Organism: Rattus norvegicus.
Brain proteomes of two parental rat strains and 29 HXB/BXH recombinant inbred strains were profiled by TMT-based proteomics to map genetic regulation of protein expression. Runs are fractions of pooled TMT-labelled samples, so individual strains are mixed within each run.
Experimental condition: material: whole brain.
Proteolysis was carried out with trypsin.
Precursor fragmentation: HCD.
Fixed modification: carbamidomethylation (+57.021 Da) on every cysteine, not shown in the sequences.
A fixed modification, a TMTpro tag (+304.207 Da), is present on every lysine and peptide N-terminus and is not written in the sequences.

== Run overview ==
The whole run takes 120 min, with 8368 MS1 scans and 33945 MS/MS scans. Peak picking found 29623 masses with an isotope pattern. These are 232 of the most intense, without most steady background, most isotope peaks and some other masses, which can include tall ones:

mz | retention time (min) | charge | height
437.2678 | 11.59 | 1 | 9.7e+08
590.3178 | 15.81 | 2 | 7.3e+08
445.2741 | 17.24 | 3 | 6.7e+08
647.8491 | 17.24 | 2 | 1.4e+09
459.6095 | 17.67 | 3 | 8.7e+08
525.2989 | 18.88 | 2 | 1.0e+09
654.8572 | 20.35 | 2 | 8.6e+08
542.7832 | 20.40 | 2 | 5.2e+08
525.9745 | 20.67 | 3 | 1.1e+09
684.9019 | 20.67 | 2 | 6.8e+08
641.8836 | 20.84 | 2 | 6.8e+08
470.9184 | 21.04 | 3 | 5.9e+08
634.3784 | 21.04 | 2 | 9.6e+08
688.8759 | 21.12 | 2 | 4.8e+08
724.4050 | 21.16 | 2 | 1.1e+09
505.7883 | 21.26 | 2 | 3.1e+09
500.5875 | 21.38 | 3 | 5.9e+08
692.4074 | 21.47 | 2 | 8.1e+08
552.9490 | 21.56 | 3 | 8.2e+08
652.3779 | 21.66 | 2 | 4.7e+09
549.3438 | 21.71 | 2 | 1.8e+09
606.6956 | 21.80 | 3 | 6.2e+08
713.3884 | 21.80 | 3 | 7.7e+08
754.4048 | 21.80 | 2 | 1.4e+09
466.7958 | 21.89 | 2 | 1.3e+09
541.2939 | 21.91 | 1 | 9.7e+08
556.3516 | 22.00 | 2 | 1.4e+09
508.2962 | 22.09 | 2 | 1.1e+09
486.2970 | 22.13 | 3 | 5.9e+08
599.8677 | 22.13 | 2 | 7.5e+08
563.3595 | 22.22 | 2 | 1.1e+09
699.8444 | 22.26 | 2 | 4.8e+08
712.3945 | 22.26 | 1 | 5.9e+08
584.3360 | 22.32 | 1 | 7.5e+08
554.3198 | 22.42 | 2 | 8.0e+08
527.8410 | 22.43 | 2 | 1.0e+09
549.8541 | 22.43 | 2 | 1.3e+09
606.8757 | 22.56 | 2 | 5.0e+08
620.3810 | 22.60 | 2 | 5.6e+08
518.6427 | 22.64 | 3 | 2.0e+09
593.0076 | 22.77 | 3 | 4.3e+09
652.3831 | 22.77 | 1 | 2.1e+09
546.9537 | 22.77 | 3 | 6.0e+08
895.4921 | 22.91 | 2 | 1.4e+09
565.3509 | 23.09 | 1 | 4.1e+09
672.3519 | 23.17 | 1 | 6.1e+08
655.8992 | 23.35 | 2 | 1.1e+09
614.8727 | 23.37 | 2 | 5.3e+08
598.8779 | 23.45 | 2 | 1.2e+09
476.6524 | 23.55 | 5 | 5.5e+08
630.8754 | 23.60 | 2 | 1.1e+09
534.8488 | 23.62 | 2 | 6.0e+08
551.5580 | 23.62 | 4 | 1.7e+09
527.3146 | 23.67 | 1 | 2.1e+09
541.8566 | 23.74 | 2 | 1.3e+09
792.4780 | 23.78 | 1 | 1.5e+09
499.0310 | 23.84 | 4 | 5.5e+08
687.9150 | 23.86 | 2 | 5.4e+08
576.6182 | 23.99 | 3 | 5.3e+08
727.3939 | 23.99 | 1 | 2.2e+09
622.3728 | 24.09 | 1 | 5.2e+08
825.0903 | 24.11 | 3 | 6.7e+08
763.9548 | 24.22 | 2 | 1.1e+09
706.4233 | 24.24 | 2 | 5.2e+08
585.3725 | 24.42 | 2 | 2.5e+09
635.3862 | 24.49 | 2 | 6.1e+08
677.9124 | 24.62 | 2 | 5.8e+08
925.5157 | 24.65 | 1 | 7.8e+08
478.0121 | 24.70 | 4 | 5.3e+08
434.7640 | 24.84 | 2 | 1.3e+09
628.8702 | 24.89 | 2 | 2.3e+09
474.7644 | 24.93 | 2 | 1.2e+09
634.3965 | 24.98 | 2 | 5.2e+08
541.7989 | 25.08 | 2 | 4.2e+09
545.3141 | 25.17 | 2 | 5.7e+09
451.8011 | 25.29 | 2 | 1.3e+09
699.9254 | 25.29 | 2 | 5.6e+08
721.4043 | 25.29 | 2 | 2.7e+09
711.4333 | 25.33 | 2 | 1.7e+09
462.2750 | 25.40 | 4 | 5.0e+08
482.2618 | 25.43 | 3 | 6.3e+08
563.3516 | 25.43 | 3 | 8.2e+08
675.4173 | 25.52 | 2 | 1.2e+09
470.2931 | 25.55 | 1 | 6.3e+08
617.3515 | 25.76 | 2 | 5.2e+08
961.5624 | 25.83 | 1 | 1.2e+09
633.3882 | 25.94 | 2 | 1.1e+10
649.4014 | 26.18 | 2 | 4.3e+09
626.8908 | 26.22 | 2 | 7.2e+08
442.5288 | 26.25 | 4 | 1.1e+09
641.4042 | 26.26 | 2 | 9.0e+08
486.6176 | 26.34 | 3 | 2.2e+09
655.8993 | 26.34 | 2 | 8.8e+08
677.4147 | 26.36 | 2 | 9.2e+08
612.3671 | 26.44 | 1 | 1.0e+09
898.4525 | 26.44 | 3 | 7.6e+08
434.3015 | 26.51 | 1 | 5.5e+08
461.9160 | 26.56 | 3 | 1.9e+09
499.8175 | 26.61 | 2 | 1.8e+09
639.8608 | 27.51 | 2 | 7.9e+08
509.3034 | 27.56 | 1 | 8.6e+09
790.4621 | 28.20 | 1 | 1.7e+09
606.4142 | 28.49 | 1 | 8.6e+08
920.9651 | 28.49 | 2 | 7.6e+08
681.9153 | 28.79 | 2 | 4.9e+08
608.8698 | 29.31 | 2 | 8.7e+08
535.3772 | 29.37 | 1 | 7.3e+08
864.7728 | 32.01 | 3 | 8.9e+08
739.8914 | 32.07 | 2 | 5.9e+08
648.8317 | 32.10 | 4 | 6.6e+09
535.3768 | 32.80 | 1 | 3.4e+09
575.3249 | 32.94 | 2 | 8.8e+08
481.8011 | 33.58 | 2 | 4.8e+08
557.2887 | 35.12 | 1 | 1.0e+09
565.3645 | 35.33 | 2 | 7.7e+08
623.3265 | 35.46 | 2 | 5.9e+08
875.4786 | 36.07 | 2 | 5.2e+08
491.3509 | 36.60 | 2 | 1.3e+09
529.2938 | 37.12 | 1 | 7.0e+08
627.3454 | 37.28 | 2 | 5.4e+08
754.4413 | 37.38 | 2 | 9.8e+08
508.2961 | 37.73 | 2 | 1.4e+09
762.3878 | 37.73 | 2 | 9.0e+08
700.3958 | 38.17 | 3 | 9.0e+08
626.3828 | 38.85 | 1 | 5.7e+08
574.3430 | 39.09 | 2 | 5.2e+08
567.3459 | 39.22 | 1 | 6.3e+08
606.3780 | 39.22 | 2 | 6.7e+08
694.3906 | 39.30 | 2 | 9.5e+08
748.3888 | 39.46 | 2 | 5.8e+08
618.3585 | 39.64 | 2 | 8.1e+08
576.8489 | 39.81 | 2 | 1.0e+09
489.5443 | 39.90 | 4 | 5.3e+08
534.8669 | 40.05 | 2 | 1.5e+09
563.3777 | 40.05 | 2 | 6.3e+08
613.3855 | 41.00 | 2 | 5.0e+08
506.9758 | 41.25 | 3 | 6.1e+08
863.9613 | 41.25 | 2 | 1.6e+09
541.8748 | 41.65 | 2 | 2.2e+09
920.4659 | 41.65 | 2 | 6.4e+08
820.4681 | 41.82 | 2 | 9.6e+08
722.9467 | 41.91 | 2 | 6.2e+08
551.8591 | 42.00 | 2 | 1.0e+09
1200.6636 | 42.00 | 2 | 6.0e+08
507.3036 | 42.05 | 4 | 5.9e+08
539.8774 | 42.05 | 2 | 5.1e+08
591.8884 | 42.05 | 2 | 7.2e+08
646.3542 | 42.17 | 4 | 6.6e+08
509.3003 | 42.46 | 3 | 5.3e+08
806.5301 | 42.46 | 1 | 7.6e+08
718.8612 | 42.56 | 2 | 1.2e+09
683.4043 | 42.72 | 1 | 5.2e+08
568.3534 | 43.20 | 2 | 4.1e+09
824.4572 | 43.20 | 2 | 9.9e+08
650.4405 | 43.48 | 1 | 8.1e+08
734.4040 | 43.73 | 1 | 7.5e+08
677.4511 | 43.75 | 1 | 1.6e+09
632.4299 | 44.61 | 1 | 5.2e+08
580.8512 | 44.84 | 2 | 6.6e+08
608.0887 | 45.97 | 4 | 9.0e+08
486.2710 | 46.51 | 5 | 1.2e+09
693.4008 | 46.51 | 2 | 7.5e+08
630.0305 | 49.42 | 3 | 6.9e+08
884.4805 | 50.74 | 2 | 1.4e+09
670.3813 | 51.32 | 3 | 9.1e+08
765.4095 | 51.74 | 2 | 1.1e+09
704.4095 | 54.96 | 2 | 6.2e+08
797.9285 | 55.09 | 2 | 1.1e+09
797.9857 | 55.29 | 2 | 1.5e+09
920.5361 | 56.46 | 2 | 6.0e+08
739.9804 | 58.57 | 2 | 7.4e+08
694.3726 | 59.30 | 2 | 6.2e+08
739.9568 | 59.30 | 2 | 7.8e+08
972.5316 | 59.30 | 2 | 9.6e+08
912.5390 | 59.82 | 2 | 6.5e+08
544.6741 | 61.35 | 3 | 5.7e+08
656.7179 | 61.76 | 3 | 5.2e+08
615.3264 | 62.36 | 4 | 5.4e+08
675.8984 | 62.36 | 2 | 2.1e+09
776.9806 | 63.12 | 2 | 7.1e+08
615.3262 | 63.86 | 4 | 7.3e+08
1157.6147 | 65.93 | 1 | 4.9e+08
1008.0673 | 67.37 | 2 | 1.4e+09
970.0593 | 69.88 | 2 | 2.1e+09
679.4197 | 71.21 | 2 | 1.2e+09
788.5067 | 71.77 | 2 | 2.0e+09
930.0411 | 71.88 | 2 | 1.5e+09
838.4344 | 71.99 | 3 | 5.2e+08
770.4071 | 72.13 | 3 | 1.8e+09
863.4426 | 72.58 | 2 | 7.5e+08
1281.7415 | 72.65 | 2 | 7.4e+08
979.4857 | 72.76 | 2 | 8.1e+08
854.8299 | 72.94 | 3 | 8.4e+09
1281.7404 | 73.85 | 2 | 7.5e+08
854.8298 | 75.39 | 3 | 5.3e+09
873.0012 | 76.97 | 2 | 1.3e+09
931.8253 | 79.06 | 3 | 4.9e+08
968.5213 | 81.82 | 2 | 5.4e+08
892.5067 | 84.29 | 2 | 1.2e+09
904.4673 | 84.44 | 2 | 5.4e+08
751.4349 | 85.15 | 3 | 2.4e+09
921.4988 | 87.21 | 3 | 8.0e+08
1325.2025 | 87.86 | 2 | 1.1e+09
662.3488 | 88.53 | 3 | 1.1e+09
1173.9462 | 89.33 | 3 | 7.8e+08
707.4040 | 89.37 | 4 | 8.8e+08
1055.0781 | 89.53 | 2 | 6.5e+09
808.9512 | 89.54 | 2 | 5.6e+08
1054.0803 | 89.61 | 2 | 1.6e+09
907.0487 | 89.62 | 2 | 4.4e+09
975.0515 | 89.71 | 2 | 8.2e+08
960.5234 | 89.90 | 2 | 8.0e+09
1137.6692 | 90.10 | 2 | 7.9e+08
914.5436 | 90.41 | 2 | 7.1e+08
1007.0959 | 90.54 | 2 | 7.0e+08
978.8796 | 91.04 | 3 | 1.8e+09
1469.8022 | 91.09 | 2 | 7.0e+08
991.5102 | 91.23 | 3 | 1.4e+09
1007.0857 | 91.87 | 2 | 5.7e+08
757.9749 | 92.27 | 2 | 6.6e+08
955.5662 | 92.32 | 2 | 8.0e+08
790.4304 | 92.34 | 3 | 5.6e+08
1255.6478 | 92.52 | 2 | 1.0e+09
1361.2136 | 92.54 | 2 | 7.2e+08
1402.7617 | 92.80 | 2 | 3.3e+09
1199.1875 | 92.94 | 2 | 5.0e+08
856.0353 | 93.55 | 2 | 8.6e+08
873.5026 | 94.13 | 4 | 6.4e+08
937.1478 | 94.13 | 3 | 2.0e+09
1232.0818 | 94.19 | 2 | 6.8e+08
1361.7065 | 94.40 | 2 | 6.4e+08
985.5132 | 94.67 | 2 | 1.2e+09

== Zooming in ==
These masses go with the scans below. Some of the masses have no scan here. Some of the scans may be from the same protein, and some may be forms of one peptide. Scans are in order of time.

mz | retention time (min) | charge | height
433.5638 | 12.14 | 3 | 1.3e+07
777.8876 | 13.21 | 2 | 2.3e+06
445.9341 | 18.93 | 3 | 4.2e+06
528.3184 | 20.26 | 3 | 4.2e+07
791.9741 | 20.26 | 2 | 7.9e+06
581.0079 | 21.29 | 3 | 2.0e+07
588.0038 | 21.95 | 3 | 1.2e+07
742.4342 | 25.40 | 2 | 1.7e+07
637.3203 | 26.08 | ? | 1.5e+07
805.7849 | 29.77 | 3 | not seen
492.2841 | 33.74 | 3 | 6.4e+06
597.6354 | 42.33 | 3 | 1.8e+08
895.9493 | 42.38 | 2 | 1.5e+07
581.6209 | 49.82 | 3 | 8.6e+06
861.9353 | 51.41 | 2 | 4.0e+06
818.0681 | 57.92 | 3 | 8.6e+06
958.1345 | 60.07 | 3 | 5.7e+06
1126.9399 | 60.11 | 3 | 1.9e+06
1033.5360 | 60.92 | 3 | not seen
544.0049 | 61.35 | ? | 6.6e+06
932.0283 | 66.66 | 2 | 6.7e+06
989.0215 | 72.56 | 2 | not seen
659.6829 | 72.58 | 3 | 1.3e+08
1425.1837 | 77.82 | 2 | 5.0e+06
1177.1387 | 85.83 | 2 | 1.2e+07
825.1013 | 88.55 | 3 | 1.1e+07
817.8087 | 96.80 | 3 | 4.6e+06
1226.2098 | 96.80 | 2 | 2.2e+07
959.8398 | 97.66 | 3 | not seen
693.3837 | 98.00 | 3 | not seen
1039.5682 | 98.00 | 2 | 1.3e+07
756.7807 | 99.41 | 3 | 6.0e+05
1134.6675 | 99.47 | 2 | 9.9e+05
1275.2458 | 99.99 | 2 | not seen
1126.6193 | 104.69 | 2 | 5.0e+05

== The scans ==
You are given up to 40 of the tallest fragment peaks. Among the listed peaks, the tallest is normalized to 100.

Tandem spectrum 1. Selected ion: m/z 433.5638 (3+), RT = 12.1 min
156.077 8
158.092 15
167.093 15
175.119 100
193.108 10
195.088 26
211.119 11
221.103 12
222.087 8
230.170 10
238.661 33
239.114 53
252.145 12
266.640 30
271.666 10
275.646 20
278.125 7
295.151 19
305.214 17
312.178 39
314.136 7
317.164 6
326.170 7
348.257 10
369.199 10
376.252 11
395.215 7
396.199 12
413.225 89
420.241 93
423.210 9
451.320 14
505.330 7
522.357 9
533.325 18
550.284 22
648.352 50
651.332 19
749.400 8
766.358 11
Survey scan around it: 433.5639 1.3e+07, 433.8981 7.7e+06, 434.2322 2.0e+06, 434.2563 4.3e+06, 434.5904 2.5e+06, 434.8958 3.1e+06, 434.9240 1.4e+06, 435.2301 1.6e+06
Fragment assignments: 158.092 -> y1-NH3, 175.119 -> y1, 211.119 -> int(TH-CO), 221.103 -> int(TH-H2O), 239.114 -> int(TH), 266.640 -> y4-H2O(2+), 275.646 -> y4(2+), 295.151 -> y2-NH3, 305.214 -> cleaved tag, 312.178 -> y2, 317.164 -> y5-H2O(2+), 326.170 -> y5(2+), 395.215 -> y3-H2O, 396.199 -> y3-NH3, 413.225 -> y3, 420.241 -> b1, 505.330 -> a2, 533.325 -> b2, 550.284 -> y4, 648.352 -> b3, 651.332 -> y5, 749.400 -> b4, 766.358 -> y6
Peptide: DIDTHTHR 99%
Source protein: ATP-dependent RNA helicase DDX42 (Ddx42, A0A8I5ZLP6)

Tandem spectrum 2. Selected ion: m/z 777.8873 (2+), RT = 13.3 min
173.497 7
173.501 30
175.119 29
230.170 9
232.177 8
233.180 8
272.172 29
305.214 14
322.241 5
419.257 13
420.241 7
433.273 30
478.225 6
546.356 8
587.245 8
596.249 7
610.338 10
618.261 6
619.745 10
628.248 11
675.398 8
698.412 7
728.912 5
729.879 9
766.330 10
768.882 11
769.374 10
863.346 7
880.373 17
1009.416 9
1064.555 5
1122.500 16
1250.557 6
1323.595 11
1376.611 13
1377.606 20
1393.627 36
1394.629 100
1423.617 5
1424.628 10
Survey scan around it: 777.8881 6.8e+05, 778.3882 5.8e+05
Fragment assignments: 175.119 -> y1, 305.214 -> cleaved tag, 433.273 -> b1, 478.225 -> y4, 546.356 -> b2, 675.398 -> b3, 766.330 -> y8, 768.882 -> prec-H2O(2+), 769.374 -> prec-NH3(2+), 863.346 -> y9-NH3, 880.373 -> y9, 1009.416 -> y10, 1122.500 -> y11
Peptide: QLENGGSSSSER 99%
Source protein: Nuclear pore complex protein Nup50 (Nup50, O08587)

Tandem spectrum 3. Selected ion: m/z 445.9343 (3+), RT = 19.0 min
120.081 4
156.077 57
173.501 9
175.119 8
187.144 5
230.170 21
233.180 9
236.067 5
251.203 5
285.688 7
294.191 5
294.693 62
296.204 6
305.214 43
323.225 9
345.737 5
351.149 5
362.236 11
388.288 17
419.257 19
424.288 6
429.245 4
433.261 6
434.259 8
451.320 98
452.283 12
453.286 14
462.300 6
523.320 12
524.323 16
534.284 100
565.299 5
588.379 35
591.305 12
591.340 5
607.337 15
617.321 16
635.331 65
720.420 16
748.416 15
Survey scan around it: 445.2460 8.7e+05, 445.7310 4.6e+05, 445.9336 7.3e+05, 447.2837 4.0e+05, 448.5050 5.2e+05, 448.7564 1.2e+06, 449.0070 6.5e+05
Fragment assignments: 294.693 -> y2(2+), 305.214 -> cleaved tag, 362.236 -> b1, 419.257 -> b2, 451.320 -> y1, 534.284 -> b3, 588.379 -> y2, 607.337 -> a4, 617.321 -> b4-H2O, 635.331 -> b4, 720.420 -> a5, 748.416 -> b5
Peptide: GGDTLHK 90%
Source protein: RNA binding motif protein 12B (Rbm12b, D3ZM54)

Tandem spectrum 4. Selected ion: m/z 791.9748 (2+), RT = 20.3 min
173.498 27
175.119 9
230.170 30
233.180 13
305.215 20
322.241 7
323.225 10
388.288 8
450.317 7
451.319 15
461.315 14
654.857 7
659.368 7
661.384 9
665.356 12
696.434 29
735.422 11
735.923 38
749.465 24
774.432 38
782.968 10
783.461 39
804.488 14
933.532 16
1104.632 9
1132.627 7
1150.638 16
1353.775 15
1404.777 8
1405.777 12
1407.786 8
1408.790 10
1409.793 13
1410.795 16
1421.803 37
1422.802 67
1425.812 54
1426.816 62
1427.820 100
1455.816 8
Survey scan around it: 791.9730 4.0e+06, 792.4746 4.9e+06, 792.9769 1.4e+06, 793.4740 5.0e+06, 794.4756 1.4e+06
Fragment assignments: 305.215 -> cleaved tag, 451.319 -> y1, 461.315 -> b1, 782.968 -> prec-H2O(2+), 783.461 -> prec-NH3(2+), 804.488 -> b4, 933.532 -> b5, 1104.632 -> a7, 1132.627 -> b7
Peptide: RLTEEQAK 90%
Source protein: Disks large homolog 2 (Dlg2, Q63622)

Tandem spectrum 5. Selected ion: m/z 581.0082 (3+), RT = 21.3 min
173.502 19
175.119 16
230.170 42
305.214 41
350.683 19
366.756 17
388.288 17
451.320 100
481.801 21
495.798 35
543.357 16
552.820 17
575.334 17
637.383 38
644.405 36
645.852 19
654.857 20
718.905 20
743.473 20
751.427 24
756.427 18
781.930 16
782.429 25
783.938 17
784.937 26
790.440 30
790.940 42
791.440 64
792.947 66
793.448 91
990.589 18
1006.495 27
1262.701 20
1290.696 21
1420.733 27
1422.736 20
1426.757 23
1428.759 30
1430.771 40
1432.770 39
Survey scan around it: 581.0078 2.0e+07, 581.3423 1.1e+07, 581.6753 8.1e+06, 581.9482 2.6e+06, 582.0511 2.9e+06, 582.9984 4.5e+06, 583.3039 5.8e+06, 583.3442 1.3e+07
Fragment assignments: 305.214 -> cleaved tag, 451.320 -> y1, 495.798 -> b6(2+), 543.357 -> b2-NH3, 552.820 -> b7(2+), 575.334 -> prec-NH3(3+), 637.383 -> y3, 644.405 -> b3-NH3, 645.852 -> b9(2+), 743.473 -> b4-NH3, 751.427 -> y4, 990.589 -> b6, 1262.701 -> y9-H2O, 1290.696 -> b9
Peptide: RVTVTENGEK 90%
Source protein: RCG32973 (Fbll1, A6HDI9)

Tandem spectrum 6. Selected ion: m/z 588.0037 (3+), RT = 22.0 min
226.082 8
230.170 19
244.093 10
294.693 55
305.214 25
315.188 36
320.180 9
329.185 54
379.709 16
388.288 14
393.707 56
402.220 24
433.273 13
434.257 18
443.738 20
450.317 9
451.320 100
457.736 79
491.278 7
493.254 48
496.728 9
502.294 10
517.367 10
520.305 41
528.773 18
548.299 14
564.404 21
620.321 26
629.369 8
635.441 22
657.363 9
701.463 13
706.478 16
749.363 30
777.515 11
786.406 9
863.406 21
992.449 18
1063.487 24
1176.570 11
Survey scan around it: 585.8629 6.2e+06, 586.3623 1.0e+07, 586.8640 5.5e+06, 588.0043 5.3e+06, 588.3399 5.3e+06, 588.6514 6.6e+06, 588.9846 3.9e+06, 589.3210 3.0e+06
Fragment assignments: 305.214 -> cleaved tag, 320.180 -> b4-H2O(2+), 329.185 -> b4(2+), 393.707 -> b5(2+), 433.273 -> b2, 451.320 -> y1, 457.736 -> b6(2+), 493.254 -> b7(2+), 502.294 -> b3-H2O, 520.305 -> b3, 528.773 -> b8(2+), 564.404 -> y2, 629.369 -> a4, 635.441 -> y3, 657.363 -> b4, 706.478 -> y4, 777.515 -> y5, 786.406 -> b5
Peptide: GASHEQAAAALK 90%
Source protein: Disks large homolog 2 (Dlg2, Q63622)
Further peaks fit a co-eluting peptide: EGEENEALHK (3+), giving 491.278 -> b2, 620.321 -> b3, 701.463 -> y3, 749.363 -> b4, 863.406 -> b5, 992.449 -> b6, 1063.487 -> b7, 1176.570 -> b8

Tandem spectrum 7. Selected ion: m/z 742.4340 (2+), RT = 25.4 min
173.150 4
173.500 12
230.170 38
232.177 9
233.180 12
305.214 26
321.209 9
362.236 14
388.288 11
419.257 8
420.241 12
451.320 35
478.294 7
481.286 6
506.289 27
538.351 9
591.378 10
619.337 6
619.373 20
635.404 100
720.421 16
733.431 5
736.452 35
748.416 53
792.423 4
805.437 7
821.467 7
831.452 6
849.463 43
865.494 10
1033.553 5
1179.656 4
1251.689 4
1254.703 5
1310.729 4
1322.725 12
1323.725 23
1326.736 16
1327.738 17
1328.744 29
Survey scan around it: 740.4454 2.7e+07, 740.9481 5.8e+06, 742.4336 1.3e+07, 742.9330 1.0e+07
Fragment assignments: 305.214 -> cleaved tag, 362.236 -> b1, 419.257 -> b2, 451.320 -> y1, 478.294 -> a3, 506.289 -> b3, 538.351 -> y2, 591.378 -> a4, 619.373 -> b4, 635.404 -> y3, 720.421 -> a5, 733.431 -> prec-H2O(2+), 736.452 -> y4, 748.416 -> b5, 821.467 -> a6, 831.452 -> b6-H2O, 849.463 -> b6, 865.494 -> y5, 1033.553 -> b8
Peptide: GGSLETPSK 99%
Source protein: Immunoglobulin-like domain containing receptor 2 (Ildr2, D3ZGJ1)

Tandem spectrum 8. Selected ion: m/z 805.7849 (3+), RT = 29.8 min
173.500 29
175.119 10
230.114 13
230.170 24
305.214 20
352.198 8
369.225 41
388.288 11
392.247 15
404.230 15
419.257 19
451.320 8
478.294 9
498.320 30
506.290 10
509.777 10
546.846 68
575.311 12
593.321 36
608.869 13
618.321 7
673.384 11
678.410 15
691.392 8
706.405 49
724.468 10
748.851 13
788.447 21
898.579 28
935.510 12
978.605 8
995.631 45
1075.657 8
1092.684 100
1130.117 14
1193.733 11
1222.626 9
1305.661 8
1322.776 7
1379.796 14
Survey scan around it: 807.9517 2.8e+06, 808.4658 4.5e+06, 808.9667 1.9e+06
Fragment assignments: 175.119 -> y1, 230.114 -> int(TQ), 305.214 -> cleaved tag, 352.198 -> y3-NH3, 369.225 -> y3, 419.257 -> b1, 478.294 -> a2, 498.320 -> y6(2+), 506.290 -> b2, 546.846 -> y7(2+), 575.311 -> b3-H2O, 593.321 -> b3, 678.410 -> a4, 706.405 -> b4, 724.468 -> int(PPPK), 898.579 -> y5, 935.510 -> b6, 978.605 -> y6-NH3, 995.631 -> y6, 1075.657 -> y7-NH3, 1092.684 -> y7, 1193.733 -> y8, 1222.626 -> b9, 1305.661 -> b10-H2O, 1322.776 -> y9, 1379.796 -> y10
Peptide: NSSLTQTGETPPPKPPR 99%
Source protein: Intraflagellar transport 43 (Ift43, A0A8I5ZRK4)

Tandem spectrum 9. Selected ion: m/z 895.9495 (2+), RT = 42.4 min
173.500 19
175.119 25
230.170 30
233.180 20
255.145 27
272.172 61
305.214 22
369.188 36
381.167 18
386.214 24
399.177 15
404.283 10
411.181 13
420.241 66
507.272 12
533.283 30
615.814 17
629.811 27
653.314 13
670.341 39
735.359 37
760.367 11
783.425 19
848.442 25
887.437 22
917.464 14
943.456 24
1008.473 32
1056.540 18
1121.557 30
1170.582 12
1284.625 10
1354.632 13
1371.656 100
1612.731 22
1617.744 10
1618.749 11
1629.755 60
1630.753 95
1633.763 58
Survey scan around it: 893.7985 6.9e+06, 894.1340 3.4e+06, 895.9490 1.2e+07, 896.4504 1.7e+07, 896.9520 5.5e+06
Fragment assignments: 175.119 -> y1, 255.145 -> y2-NH3, 272.172 -> y2, 305.214 -> cleaved tag, 369.188 -> y3-NH3, 386.214 -> y3, 399.177 -> int(HFN), 411.181 -> int(CLH), 420.241 -> b1, 507.272 -> b2, 533.283 -> y4, 629.811 -> b8(2+), 653.314 -> y5-NH3, 670.341 -> y5, 735.359 -> b4, 760.367 -> b10(2+), 783.425 -> y6, 848.442 -> b5, 887.437 -> prec-NH3(2+), 943.456 -> y7, 1008.473 -> b6, 1056.540 -> y8, 1121.557 -> b7, 1170.582 -> y9, 1284.625 -> y10, 1354.632 -> y11-NH3, 1371.656 -> y11
Peptide: DSNNLCLHFNPR 99%
Source protein: Galectin-1 (Lgals1, P11762)

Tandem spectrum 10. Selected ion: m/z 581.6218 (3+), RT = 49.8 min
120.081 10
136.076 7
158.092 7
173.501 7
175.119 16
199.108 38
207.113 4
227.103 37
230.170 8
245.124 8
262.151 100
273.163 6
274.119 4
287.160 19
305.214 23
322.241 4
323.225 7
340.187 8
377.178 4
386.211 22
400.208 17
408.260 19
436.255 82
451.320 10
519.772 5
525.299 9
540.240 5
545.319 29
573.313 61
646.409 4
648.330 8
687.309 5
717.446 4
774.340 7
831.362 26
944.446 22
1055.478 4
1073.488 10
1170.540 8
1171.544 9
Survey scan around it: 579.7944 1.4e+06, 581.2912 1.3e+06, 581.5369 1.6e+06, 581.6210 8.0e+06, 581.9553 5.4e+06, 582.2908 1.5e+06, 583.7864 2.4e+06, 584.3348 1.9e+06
Fragment assignments: 120.081 -> F immonium, 136.076 -> Y immonium, 158.092 -> y1-NH3, 175.119 -> y1, 199.108 -> int(PE-CO), 227.103 -> int(PE), 245.124 -> y2-NH3, 262.151 -> y2, 287.160 -> b2(2+), 305.214 -> cleaved tag, 340.187 -> int(PEL), 377.178 -> y3, 400.208 -> b4(2+), 408.260 -> a1, 436.255 -> b1, 519.772 -> b7-H2O(2+), 540.240 -> y4, 545.319 -> a2, 573.313 -> b2, 687.309 -> y5, 774.340 -> y6, 831.362 -> y7, 944.446 -> y8, 1055.478 -> y9-H2O, 1073.488 -> y9, 1170.540 -> y10, 1171.544 -> y10 iso1
Peptide: MHPELGSFYDSR 99%
Source protein: Fibrinogen alpha chain (Fga, P06399)

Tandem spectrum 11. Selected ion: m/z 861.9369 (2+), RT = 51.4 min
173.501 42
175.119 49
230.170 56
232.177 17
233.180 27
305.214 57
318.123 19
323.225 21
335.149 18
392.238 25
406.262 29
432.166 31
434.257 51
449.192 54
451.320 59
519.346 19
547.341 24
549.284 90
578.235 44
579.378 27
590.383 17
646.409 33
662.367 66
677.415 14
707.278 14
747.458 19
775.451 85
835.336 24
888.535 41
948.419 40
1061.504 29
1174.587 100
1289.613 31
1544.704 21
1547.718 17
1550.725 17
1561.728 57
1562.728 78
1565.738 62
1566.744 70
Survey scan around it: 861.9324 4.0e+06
Fragment assignments: 175.119 -> y1, 305.214 -> cleaved tag, 318.123 -> y2-NH3, 335.149 -> y2, 406.262 -> a1, 432.166 -> y3-NH3, 434.257 -> b1, 449.192 -> y3, 549.284 -> b2, 578.235 -> y4, 662.367 -> b3, 707.278 -> y5, 747.458 -> a4, 775.451 -> b4, 835.336 -> y6, 888.535 -> b5, 948.419 -> y7, 1061.504 -> y8, 1174.587 -> y9, 1289.613 -> y10
Peptide: EDLLLQEENCR 99%
Source protein: Sterile alpha motif domain containing 9 like (Samd9l, A0A8I6AKY8)

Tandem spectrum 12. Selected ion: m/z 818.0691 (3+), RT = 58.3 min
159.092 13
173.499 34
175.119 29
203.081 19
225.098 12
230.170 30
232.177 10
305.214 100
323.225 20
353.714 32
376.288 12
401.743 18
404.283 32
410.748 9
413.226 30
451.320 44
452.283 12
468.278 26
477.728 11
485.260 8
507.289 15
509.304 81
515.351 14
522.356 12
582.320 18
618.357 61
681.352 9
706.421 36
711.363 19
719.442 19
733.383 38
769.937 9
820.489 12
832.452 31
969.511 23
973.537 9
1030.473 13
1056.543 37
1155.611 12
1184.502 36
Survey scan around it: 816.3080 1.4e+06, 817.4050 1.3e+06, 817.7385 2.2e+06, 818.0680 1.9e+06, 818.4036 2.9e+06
Fragment assignments: 175.119 -> y1, 305.214 -> cleaved tag, 468.278 -> b1, 485.260 -> y9(2+), 582.320 -> b2, 618.357 -> y6, 711.363 -> b3, 733.383 -> y7, 832.452 -> y8, 969.511 -> y9, 1030.473 -> b16-H2O(2+), 1056.543 -> y10, 1155.611 -> y11, 1184.502 -> b7
Peptide: YNENEDDLVSHVDGSVISR 99%
Source protein: Nectin-3 (Nectin3, A6IQW8)

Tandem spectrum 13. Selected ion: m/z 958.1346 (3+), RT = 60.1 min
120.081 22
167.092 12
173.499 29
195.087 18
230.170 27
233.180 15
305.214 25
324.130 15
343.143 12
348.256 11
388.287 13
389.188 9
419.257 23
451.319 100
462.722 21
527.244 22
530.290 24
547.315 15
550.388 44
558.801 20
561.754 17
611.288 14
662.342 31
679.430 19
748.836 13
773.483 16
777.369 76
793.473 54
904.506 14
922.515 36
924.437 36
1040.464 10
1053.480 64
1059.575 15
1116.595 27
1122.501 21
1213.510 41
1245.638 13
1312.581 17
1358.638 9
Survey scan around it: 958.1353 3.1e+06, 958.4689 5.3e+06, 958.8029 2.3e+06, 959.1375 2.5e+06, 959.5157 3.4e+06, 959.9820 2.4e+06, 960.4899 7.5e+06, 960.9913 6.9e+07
Fragment assignments: 120.081 -> F immonium, 167.092 -> int(GH-CO), 195.087 -> int(GH), 305.214 -> cleaved tag, 324.130 -> int(EGH), 419.257 -> b1, 451.319 -> y1, 530.290 -> y6(2+), 547.315 -> b2, 550.388 -> y2, 558.801 -> y7(2+), 662.342 -> b3, 679.430 -> y3, 777.369 -> b4, 793.473 -> y4, 904.506 -> y5-H2O, 922.515 -> y5, 924.437 -> b5, 1040.464 -> b15(2+), 1053.480 -> b6, 1059.575 -> y6, 1116.595 -> y7, 1213.510 -> b7, 1245.638 -> y8, 1312.581 -> b8
Peptide: NQDDFECVTTLEGHENEVK 99%
Source protein: Probable cytosolic iron-sulfur protein assembly protein CIAO1 (Ciao1, Q5M7T1)

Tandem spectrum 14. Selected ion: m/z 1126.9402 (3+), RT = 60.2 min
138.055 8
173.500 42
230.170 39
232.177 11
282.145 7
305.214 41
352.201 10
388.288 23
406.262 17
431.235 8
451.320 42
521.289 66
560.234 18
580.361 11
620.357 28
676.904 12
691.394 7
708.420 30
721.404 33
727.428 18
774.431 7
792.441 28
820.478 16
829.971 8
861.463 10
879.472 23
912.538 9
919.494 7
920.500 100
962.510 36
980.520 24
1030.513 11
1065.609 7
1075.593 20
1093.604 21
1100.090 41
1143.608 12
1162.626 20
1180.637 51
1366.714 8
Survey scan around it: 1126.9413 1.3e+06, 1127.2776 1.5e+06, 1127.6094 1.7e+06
Fragment assignments: 282.145 -> int(SPP), 305.214 -> cleaved tag, 406.262 -> b1, 451.320 -> y1, 521.289 -> b2, 560.234 -> int(PPSYD), 580.361 -> y2, 620.357 -> b3, 676.904 -> y6(2+), 691.394 -> y3-NH3, 708.420 -> y3, 721.404 -> b4, 727.428 -> y7(2+), 774.431 -> b5-H2O, 792.441 -> b5, 820.478 -> y9(2+), 861.463 -> b6-H2O, 879.472 -> b6, 920.500 -> y5, 962.510 -> b7-H2O, 980.520 -> b7, 1065.609 -> a8, 1075.593 -> b8-H2O, 1093.604 -> b8, 1100.090 -> y14(2+), 1143.608 -> y15(2+), 1162.626 -> b9-H2O, 1180.637 -> b9
Peptide: TDVTASTISPPSYDSVTKPDQEK 99%
Source protein: Sodium channel protein type 9 subunit alpha (Scn9a, O08562)

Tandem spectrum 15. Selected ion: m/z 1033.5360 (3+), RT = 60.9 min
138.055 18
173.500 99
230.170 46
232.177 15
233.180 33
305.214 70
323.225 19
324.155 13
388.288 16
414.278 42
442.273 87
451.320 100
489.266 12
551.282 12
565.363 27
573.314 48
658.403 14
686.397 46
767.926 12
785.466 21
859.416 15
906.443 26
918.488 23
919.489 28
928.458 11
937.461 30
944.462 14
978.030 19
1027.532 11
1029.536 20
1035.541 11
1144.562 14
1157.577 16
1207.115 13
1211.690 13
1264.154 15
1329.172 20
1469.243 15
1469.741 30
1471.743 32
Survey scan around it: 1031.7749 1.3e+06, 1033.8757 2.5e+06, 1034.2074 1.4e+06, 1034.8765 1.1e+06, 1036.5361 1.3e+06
Fragment assignments: 305.214 -> cleaved tag, 324.155 -> int(PPE), 414.278 -> a1, 442.273 -> b1, 451.320 -> y1, 565.363 -> y2, 573.314 -> b2, 658.403 -> a3, 686.397 -> b3, 767.926 -> y11(2+), 785.466 -> b4, 944.462 -> b13(2+), 978.030 -> y14(2+), 1027.532 -> prec-H2O(3+), 1029.536 -> b6, 1035.541 -> y15(2+), 1144.562 -> b7, 1157.577 -> y17(2+), 1207.115 -> y18(2+), 1211.690 -> y8, 1329.172 -> y20(2+)
Peptide: HMLVEDDYTRPPEPVYSTVNK 90%
Source protein: Disks large homolog 2 (Dlg2, Q63622)

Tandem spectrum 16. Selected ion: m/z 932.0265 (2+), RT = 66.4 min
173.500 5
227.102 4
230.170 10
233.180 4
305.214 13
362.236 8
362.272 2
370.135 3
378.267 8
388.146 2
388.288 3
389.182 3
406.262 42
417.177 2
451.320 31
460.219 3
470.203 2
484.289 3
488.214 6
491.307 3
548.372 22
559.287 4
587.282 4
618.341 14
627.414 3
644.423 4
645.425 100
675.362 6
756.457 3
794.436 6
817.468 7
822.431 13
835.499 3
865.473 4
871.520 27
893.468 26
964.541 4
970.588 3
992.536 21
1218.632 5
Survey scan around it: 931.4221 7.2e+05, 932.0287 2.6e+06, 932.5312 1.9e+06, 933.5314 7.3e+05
Fragment assignments: 227.102 -> int(PE), 305.214 -> cleaved tag, 378.267 -> a1, 406.262 -> b1, 417.177 -> int(PDGF), 451.320 -> y1, 488.214 -> int(PDGFA), 548.372 -> y2, 587.282 -> int(PDGFAV), 618.341 -> b3, 627.414 -> y3-H2O, 645.425 -> y3, 675.362 -> b4, 756.457 -> y4-H2O, 794.436 -> a5, 822.431 -> b5, 865.473 -> a6, 871.520 -> y5, 893.468 -> b6, 964.541 -> a7, 970.588 -> y6, 992.536 -> b7, 1218.632 -> b9
Peptide: TPDGFAVPEPPK 99%
Source protein: ATP-dependent RNA helicase DDX42 (Ddx42, A0A8I5ZLP6)

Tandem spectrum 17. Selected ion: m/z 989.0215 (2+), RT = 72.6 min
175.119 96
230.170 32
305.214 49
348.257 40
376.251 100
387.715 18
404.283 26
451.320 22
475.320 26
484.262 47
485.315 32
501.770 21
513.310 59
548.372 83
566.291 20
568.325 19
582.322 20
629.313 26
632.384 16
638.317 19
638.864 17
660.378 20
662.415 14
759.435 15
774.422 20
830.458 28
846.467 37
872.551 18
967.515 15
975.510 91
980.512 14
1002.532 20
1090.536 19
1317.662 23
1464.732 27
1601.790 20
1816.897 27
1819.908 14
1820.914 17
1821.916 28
Fragment assignments: 175.119 -> y1, 305.214 -> cleaved tag, 348.257 -> a1, 376.251 -> b1, 485.315 -> a2, 513.310 -> b2, 566.291 -> b7(2+), 629.313 -> b9-H2O(2+), 632.384 -> a3, 638.317 -> b9(2+), 660.378 -> b3, 759.435 -> y7, 774.422 -> b4, 846.467 -> y8, 975.510 -> y9, 980.512 -> prec-NH3(2+), 1002.532 -> b6, 1090.536 -> y10, 1317.662 -> y12, 1464.732 -> y13, 1601.790 -> y14
Peptide: AHFNLDESGVLSLDR 99%
Source protein: Hypoxia up-regulated protein 1 (Hyou1, Q63617)

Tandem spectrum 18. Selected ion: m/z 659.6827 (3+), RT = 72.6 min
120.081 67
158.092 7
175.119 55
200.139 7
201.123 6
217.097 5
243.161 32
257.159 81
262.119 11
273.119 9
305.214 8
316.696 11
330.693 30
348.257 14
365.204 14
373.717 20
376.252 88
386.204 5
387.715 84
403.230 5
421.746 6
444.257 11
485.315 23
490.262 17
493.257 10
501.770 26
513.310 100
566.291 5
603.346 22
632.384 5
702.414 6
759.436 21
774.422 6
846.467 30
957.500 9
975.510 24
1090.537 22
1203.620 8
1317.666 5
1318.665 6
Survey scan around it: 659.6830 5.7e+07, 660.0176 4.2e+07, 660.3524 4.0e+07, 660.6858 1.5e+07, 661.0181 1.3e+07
Same neutral mass as scan 17, in a different charge state and at about the same time. Recurring here: that scan's b4, b7(2+), y1, y7, y8, y9, y10 and y12.
Fragment assignments: 120.081 -> F immonium, 158.092 -> y1-NH3, 175.119 -> y1, 201.123 -> int(LS), 257.159 -> b2(2+), 262.119 -> int(FN), 273.119 -> y2-NH3, 305.214 -> cleaved tag, 330.693 -> b3(2+), 348.257 -> a1, 376.252 -> b1, 386.204 -> y3-NH3, 387.715 -> b4(2+), 403.230 -> y3, 444.257 -> b5(2+), 485.315 -> a2, 490.262 -> y4, 493.257 -> b6-NH3(2+), 501.770 -> b6(2+), 513.310 -> b2, 566.291 -> b7(2+), 603.346 -> y5, 632.384 -> a3, 702.414 -> y6, 759.436 -> y7, 774.422 -> b4, 846.467 -> y8, 957.500 -> y9-H2O, 975.510 -> y9, 1090.537 -> y10, 1203.620 -> y11, 1317.666 -> y12, 1318.665 -> y12 iso1
Peptide: AHFNLDESGVLSLDR 99%
Source protein: Hypoxia up-regulated protein 1 (Hyou1, Q63617)

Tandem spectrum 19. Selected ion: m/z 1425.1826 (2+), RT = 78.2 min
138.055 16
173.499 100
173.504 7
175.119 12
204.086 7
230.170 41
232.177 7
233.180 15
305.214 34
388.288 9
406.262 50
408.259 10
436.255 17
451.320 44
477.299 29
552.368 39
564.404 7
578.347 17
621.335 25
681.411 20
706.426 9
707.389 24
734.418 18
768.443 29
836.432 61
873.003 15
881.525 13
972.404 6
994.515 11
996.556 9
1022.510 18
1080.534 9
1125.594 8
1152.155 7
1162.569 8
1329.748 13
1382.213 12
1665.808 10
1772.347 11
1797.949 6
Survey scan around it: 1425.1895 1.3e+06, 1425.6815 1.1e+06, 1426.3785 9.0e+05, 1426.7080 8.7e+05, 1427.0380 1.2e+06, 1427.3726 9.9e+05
Fragment assignments: 305.214 -> cleaved tag, 406.262 -> b1, 451.320 -> y1, 477.299 -> b2, 552.368 -> y2, 578.347 -> b3, 681.411 -> y3, 707.389 -> b4, 768.443 -> y4, 836.432 -> b5, 881.525 -> y5, 994.515 -> a6, 996.556 -> y6, 1022.510 -> b6, 1125.594 -> y7, 1162.569 -> b8-H2O
Peptide: TATEEWGTEDWNEDLSETK 99%
Source protein: Ubiquitin associated protein 2-like (Ubap2l, A0A8I5ZUK2)

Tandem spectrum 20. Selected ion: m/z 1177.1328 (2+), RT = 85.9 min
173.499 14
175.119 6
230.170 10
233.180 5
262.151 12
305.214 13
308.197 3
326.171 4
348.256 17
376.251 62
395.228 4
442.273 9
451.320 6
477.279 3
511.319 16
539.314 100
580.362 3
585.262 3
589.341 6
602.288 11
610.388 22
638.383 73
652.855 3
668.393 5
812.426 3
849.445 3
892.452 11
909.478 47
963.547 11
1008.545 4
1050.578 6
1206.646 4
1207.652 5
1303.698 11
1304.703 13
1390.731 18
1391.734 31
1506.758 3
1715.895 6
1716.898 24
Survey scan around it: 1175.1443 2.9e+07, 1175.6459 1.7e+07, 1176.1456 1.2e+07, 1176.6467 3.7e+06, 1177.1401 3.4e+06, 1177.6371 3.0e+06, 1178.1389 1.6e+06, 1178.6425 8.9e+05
Fragment assignments: 175.119 -> y1, 262.151 -> y2, 305.214 -> cleaved tag, 308.197 -> int(PPL), 326.171 -> int(PLD), 348.256 -> a1, 376.251 -> b1, 395.228 -> int(PPTV), 511.319 -> a2, 539.314 -> b2, 585.262 -> y5-NH3, 602.288 -> y5, 610.388 -> a3, 638.383 -> b3, 812.426 -> y7, 849.445 -> y16-H2O(2+), 892.452 -> y8-NH3, 909.478 -> y8, 963.547 -> b6, 1008.545 -> y9, 1050.578 -> b7, 1206.646 -> y11, 1207.652 -> y11 iso1, 1303.698 -> y12, 1304.703 -> y12 iso1, 1390.731 -> y13, 1715.895 -> y16
Peptide: AYVPLDSPPTVPPLPNESR 90%
Source protein: Pleckstrin homology domain containing A6 (Plekha6, A0A8I6AI30)

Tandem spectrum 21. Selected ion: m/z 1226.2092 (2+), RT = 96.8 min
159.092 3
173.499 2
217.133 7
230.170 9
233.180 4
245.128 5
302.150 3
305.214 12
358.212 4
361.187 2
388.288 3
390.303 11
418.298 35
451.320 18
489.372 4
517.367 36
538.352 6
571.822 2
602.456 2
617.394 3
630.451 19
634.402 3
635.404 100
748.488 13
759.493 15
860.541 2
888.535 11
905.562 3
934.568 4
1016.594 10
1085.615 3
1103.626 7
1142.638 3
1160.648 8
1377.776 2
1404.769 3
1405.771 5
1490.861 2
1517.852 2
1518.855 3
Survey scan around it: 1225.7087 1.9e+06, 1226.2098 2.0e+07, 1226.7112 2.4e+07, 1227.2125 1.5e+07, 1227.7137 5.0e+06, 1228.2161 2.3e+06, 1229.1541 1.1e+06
Fragment assignments: 159.092 -> W immonium, 217.133 -> int(PF-CO), 245.128 -> int(PF), 302.150 -> int(GPF), 305.214 -> cleaved tag, 358.212 -> int(PFI), 390.303 -> a1, 418.298 -> b1, 451.320 -> y1, 489.372 -> a2, 517.367 -> b2, 538.352 -> y2, 602.456 -> a3, 617.394 -> y3-H2O, 630.451 -> b3, 635.404 -> y3, 748.488 -> y4, 759.493 -> b4, 860.541 -> a5, 888.535 -> b5, 934.568 -> y5, 1016.594 -> b6, 1085.615 -> b7-H2O, 1103.626 -> b7, 1142.638 -> b8-H2O, 1160.648 -> b8, 1404.769 -> b10, 1405.771 -> b10 iso1, 1517.852 -> b11, 1518.855 -> b11 iso1
Peptide: LVIEEQSGPFIWIPSK 99%
Source protein: Disks large homolog 2 (Dlg2, Q63622)

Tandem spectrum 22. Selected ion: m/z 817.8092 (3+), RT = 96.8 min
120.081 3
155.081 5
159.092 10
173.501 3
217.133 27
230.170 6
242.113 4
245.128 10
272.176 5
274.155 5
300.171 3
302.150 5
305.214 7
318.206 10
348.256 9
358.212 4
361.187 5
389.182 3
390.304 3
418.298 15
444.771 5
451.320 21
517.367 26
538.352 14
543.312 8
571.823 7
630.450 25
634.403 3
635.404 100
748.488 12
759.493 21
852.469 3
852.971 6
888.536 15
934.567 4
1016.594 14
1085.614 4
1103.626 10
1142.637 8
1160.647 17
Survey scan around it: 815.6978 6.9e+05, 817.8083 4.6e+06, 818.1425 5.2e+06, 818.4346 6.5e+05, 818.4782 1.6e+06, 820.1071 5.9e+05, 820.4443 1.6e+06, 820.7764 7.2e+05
Same neutral mass as scan 21, in a different charge state and at about the same time. Shared peaks include that scan's b6, b7, b8, y1, y2, y3, y4 and y5.
Fragment assignments: 120.081 -> F immonium, 155.081 -> int(GP), 159.092 -> W immonium, 217.133 -> int(PF-CO), 242.113 -> int(SGP), 245.128 -> int(PF), 272.176 -> int(IW-CO), 300.171 -> int(IW), 302.150 -> int(GPF), 305.214 -> cleaved tag, 318.206 -> y3(2+), 358.212 -> int(PFI), 389.182 -> int(SGPF), 390.304 -> a1, 418.298 -> b1, 451.320 -> y1, 517.367 -> b2, 538.352 -> y2, 630.450 -> b3, 635.404 -> y3, 748.488 -> y4, 759.493 -> b4, 888.536 -> b5, 934.567 -> y5, 1016.594 -> b6, 1085.614 -> b7-H2O, 1103.626 -> b7, 1142.637 -> b8-H2O, 1160.647 -> b8
Peptide: LVIEEQSGPFIWIPSK 99%
Source protein: Disks large homolog 2 (Dlg2, Q63622)

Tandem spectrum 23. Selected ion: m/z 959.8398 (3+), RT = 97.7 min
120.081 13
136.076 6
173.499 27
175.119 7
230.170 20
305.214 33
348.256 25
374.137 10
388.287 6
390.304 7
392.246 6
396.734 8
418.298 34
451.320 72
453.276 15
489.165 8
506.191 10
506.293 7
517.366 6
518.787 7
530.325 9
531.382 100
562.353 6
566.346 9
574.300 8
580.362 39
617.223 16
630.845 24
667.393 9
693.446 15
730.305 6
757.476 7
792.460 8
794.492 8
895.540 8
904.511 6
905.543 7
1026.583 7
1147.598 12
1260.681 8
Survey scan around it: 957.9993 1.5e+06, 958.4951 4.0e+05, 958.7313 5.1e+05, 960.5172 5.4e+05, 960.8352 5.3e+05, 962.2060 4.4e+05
Fragment assignments: 120.081 -> F immonium, 305.214 -> cleaved tag, 374.137 -> int(PEM[Oxidation]), 390.304 -> a1, 418.298 -> b1, 451.320 -> y1, 489.165 -> int(PEM[Oxidation]D), 531.382 -> b2, 562.353 -> y2-H2O, 580.362 -> y2, 617.223 -> int(PEM[Oxidation]DQ), 693.446 -> y3, 730.305 -> int(PEM[Oxidation]DQI), 757.476 -> b4, 794.492 -> y4, 895.540 -> y5, 904.511 -> b5, 1026.583 -> y6, 1147.598 -> b7, 1260.681 -> b8
Peptide: LIPEM[Oxidation]DQIFTDVEMTTLEK 99%
Source protein: Hypoxia up-regulated protein 1 (Hyou1, Q63617)

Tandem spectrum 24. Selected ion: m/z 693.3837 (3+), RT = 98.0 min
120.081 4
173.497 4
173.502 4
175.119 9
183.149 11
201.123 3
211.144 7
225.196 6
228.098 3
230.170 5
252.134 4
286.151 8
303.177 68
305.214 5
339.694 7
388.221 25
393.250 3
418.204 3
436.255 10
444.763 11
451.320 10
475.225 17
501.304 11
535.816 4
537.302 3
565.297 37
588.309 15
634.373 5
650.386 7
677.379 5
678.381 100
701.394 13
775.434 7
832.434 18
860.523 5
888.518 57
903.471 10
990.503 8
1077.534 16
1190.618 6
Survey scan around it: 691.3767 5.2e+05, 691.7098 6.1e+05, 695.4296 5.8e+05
Fragment assignments: 175.119 -> y1, 183.149 -> int(LP-CO), 201.123 -> int(IS), 211.144 -> int(LP), 286.151 -> y2-NH3, 303.177 -> y2, 305.214 -> cleaved tag, 418.204 -> y3, 436.255 -> b1, 475.225 -> y4, 537.302 -> a2, 565.297 -> b2, 588.309 -> y5, 650.386 -> a3, 678.381 -> b3, 701.394 -> y6, 775.434 -> b4, 832.434 -> y7, 860.523 -> a5, 888.518 -> b5, 903.471 -> y8, 990.503 -> y9, 1077.534 -> y10, 1190.618 -> y11
Peptide: MELPIISSAMLIGDQR 99%
Source protein: Long-chain-fatty-acid--CoA ligase ACSBG1 (Acsbg1, Q924N5)

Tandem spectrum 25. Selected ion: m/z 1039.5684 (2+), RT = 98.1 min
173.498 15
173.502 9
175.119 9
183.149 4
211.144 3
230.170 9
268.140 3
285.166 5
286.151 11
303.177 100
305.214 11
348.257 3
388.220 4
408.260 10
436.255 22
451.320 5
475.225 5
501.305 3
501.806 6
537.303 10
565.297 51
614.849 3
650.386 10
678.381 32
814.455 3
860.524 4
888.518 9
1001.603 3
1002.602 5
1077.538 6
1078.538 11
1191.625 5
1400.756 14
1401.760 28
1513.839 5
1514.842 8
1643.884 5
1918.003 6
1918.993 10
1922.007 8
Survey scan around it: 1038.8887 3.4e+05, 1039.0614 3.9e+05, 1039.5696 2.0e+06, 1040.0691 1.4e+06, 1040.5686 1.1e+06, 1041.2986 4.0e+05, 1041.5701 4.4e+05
The same neutral mass as scan 24, in a different charge state and at about the same time. The peaks in common include scan 24's b1, b2, b3, b5, y1, y2, y4 and y10.
Fragment assignments: 175.119 -> y1, 183.149 -> int(LP-CO), 211.144 -> int(LP), 285.166 -> y2-H2O, 286.151 -> y2-NH3, 303.177 -> y2, 305.214 -> cleaved tag, 408.260 -> a1, 436.255 -> b1, 475.225 -> y4, 537.303 -> a2, 565.297 -> b2, 650.386 -> a3, 678.381 -> b3, 860.524 -> a5, 888.518 -> b5, 1001.603 -> b6, 1077.538 -> y10, 1400.756 -> y13, 1513.839 -> y14, 1514.842 -> y14 iso1
Peptide: MELPIISSAMLIGDQR 99%
Source protein: Long-chain-fatty-acid--CoA ligase ACSBG1 (Acsbg1, Q924N5)

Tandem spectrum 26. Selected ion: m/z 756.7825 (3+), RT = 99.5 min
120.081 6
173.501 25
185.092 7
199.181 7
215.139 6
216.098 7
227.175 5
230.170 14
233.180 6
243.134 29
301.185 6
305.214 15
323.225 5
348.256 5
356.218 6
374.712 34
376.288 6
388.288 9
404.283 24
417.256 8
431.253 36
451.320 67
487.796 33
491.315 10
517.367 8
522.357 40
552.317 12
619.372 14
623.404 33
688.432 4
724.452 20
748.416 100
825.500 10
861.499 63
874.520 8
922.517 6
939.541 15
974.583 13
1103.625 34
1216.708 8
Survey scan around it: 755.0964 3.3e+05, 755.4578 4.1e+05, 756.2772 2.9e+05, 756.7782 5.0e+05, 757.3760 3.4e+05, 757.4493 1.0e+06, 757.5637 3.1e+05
Fragment assignments: 199.181 -> int(IL-CO), 215.139 -> int(EI-CO), 216.098 -> int(SQ), 227.175 -> int(IL), 243.134 -> int(EI), 305.214 -> cleaved tag, 356.218 -> int(EIL), 376.288 -> a1, 404.283 -> b1, 451.320 -> y1, 491.315 -> b2, 522.357 -> y2, 619.372 -> b3, 623.404 -> y3, 724.452 -> y4, 748.416 -> b4, 825.500 -> y5, 861.499 -> b5, 922.517 -> y6-NH3, 939.541 -> y6, 974.583 -> b6, 1103.625 -> b7, 1216.708 -> b8
Peptide: VSQEILELLNTTTAK 99%
Source protein: mRNA m(6)A methyltransferase (Mettl3, Q4V8G6)

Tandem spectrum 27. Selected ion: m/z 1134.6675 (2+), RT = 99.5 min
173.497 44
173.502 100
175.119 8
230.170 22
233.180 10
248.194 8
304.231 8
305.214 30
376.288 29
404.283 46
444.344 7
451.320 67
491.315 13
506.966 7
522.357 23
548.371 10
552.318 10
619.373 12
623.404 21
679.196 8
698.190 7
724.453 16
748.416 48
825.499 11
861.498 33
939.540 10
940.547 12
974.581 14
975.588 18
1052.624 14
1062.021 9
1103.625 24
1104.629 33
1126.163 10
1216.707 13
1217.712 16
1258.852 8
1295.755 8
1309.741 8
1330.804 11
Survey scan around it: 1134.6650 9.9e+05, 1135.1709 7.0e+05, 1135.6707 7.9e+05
Same neutral mass as scan 26, at another charge and at about the same time. The peaks in common include that scan's b7, b8, y1, y2, y3, y4, y5 and y6.
Fragment assignments: 305.214 -> cleaved tag, 376.288 -> a1, 404.283 -> b1, 451.320 -> y1, 491.315 -> b2, 522.357 -> y2, 619.373 -> b3, 623.404 -> y3, 724.453 -> y4, 748.416 -> b4, 825.499 -> y5, 861.498 -> b5, 939.540 -> y6, 974.581 -> b6, 1052.624 -> y7, 1103.625 -> b7, 1104.629 -> b7 iso1, 1126.163 -> prec-NH3(2+), 1216.707 -> b8, 1217.712 -> b8 iso1
Peptide: VSQEILELLNTTTAK 99%
Source protein: mRNA m(6)A methyltransferase (Mettl3, Q4V8G6)

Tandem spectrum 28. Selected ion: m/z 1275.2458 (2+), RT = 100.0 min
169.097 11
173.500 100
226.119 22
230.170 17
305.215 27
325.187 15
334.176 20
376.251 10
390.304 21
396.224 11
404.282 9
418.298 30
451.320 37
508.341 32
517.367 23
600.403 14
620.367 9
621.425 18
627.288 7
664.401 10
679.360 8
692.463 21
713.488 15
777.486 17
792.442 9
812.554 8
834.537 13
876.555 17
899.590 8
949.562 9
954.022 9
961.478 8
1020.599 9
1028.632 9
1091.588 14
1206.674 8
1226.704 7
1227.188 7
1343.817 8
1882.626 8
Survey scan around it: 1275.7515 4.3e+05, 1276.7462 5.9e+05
Fragment assignments: 305.215 -> cleaved tag, 325.187 -> int(NPL), 390.304 -> a1, 418.298 -> b1, 451.320 -> y1, 508.341 -> y2, 517.367 -> b2, 600.403 -> b3-CH4SO, 621.425 -> y3, 664.401 -> b3, 692.463 -> y4, 713.488 -> b4-CH4SO, 777.486 -> b4, 812.554 -> b5-CH4SO, 834.537 -> y6, 876.555 -> b5, 899.590 -> b6-CH4SO, 949.562 -> y7, 1020.599 -> y8, 1028.632 -> b7-CH4SO, 1206.674 -> b8, 1343.817 -> y11
Peptide: IVM[Oxidation]LVSENPLLADAAALGK 99%
Source protein: Ankyrin repeat and MYND domain containing 2 (Ankmy2, A0ABK0LW01)

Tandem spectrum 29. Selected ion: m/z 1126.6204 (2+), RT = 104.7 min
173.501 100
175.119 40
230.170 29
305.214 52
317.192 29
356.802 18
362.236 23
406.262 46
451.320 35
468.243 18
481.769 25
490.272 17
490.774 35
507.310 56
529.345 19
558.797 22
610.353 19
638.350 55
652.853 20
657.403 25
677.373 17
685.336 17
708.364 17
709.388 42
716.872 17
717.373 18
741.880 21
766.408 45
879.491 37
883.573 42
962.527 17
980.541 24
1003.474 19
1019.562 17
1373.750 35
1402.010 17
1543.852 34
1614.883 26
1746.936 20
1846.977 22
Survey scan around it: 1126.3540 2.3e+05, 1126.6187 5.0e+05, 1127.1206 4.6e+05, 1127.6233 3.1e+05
Fragment assignments: 175.119 -> y1, 305.214 -> cleaved tag, 317.192 -> y3, 406.262 -> b1, 507.310 -> b2, 529.345 -> y5, 610.353 -> a3, 638.350 -> b3, 657.403 -> y6, 709.388 -> b4, 766.408 -> b5, 879.491 -> b6, 883.573 -> y8, 962.527 -> b7-H2O, 980.541 -> b7, 1373.750 -> y12, 1543.852 -> y14, 1614.883 -> y15, 1846.977 -> y17
Peptide: TTMAGLTMEELIQLVAAR 99%
Source protein: Ring finger protein 214 (Rnf214, D4A3V4)

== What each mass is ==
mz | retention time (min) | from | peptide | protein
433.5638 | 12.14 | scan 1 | DIDTHTHR | Ddx42
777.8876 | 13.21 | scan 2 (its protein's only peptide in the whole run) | QLENGGSSSSER | Nup50 (rests on one peptide)
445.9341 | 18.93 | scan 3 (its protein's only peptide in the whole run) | GGDTLHK | Rbm12b (rests on one peptide)
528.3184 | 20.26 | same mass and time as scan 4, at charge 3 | RLTEEQAK | Dlg2
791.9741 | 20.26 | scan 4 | RLTEEQAK | Dlg2
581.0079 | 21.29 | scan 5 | RVTVTENGEK | Fbll1
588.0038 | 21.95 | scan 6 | GASHEQAAAALK | Dlg2
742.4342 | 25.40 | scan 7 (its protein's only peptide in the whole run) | GGSLETPSK | Ildr2 (rests on one peptide)
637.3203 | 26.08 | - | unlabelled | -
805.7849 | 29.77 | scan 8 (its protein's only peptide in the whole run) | NSSLTQTGETPPPKPPR | Ift43 (rests on one peptide)
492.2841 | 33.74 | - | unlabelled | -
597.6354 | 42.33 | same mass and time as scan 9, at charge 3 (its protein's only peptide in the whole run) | DSNNLCLHFNPR | Lgals1 (rests on one peptide)
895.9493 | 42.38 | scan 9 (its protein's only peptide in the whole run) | DSNNLCLHFNPR | Lgals1 (rests on one peptide)
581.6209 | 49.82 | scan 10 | MHPELGSFYDSR | Fga
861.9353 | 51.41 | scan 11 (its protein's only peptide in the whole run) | EDLLLQEENCR | Samd9l (rests on one peptide)
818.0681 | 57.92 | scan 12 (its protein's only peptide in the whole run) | YNENEDDLVSHVDGSVISR | Nectin3 (rests on one peptide)
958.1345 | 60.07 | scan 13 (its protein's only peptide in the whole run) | NQDDFECVTTLEGHENEVK | Ciao1 (rests on one peptide)
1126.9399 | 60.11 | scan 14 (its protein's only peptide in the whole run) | TDVTASTISPPSYDSVTKPDQEK | Scn9a (rests on one peptide)
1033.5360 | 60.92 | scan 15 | HMLVEDDYTRPPEPVYSTVNK | Dlg2
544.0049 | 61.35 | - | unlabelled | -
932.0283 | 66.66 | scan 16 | TPDGFAVPEPPK | Ddx42
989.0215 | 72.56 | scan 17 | AHFNLDESGVLSLDR | Hyou1
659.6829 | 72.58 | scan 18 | AHFNLDESGVLSLDR | Hyou1
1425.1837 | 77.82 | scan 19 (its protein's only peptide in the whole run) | TATEEWGTEDWNEDLSETK | Ubap2l (rests on one peptide)
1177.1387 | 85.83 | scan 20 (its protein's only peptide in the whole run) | AYVPLDSPPTVPPLPNESR | Plekha6 (rests on one peptide)
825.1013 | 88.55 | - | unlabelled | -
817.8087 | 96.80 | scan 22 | LVIEEQSGPFIWIPSK | Dlg2
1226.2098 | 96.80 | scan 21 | LVIEEQSGPFIWIPSK | Dlg2
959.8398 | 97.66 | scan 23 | LIPEM[Oxidation]DQIFTDVEMTTLEK | Hyou1
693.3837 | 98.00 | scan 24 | MELPIISSAMLIGDQR | Acsbg1
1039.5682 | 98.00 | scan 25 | MELPIISSAMLIGDQR | Acsbg1
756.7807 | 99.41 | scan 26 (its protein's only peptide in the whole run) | VSQEILELLNTTTAK | Mettl3 (rests on one peptide)
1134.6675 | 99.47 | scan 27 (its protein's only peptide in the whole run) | VSQEILELLNTTTAK | Mettl3 (rests on one peptide)
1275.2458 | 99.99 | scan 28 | IVM[Oxidation]LVSENPLLADAAALGK | Ankmy2
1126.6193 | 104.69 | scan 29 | TTMAGLTMEELIQLVAAR | Rnf214

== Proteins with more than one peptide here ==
- Scans 1 and 16: 2 peptides of ATP-dependent RNA helicase DDX42 (Ddx42, A0A8I5ZLP6). These scans cover residues 632-639 and 964-975 of its 983 residues.
- Scans 4, 6, 15, 21 and 22: 4 peptides of Disks large homolog 2 (Dlg2, Q63622). These scans cover residues 333-353, 477-488, 792-799 and 834-849 of its 852 residues.
- Scans 17, 18 and 23: 2 peptides of Hypoxia up-regulated protein 1 (Hyou1, Q63617). These scans cover residues 541-555 and 841-859 of its 999 residues.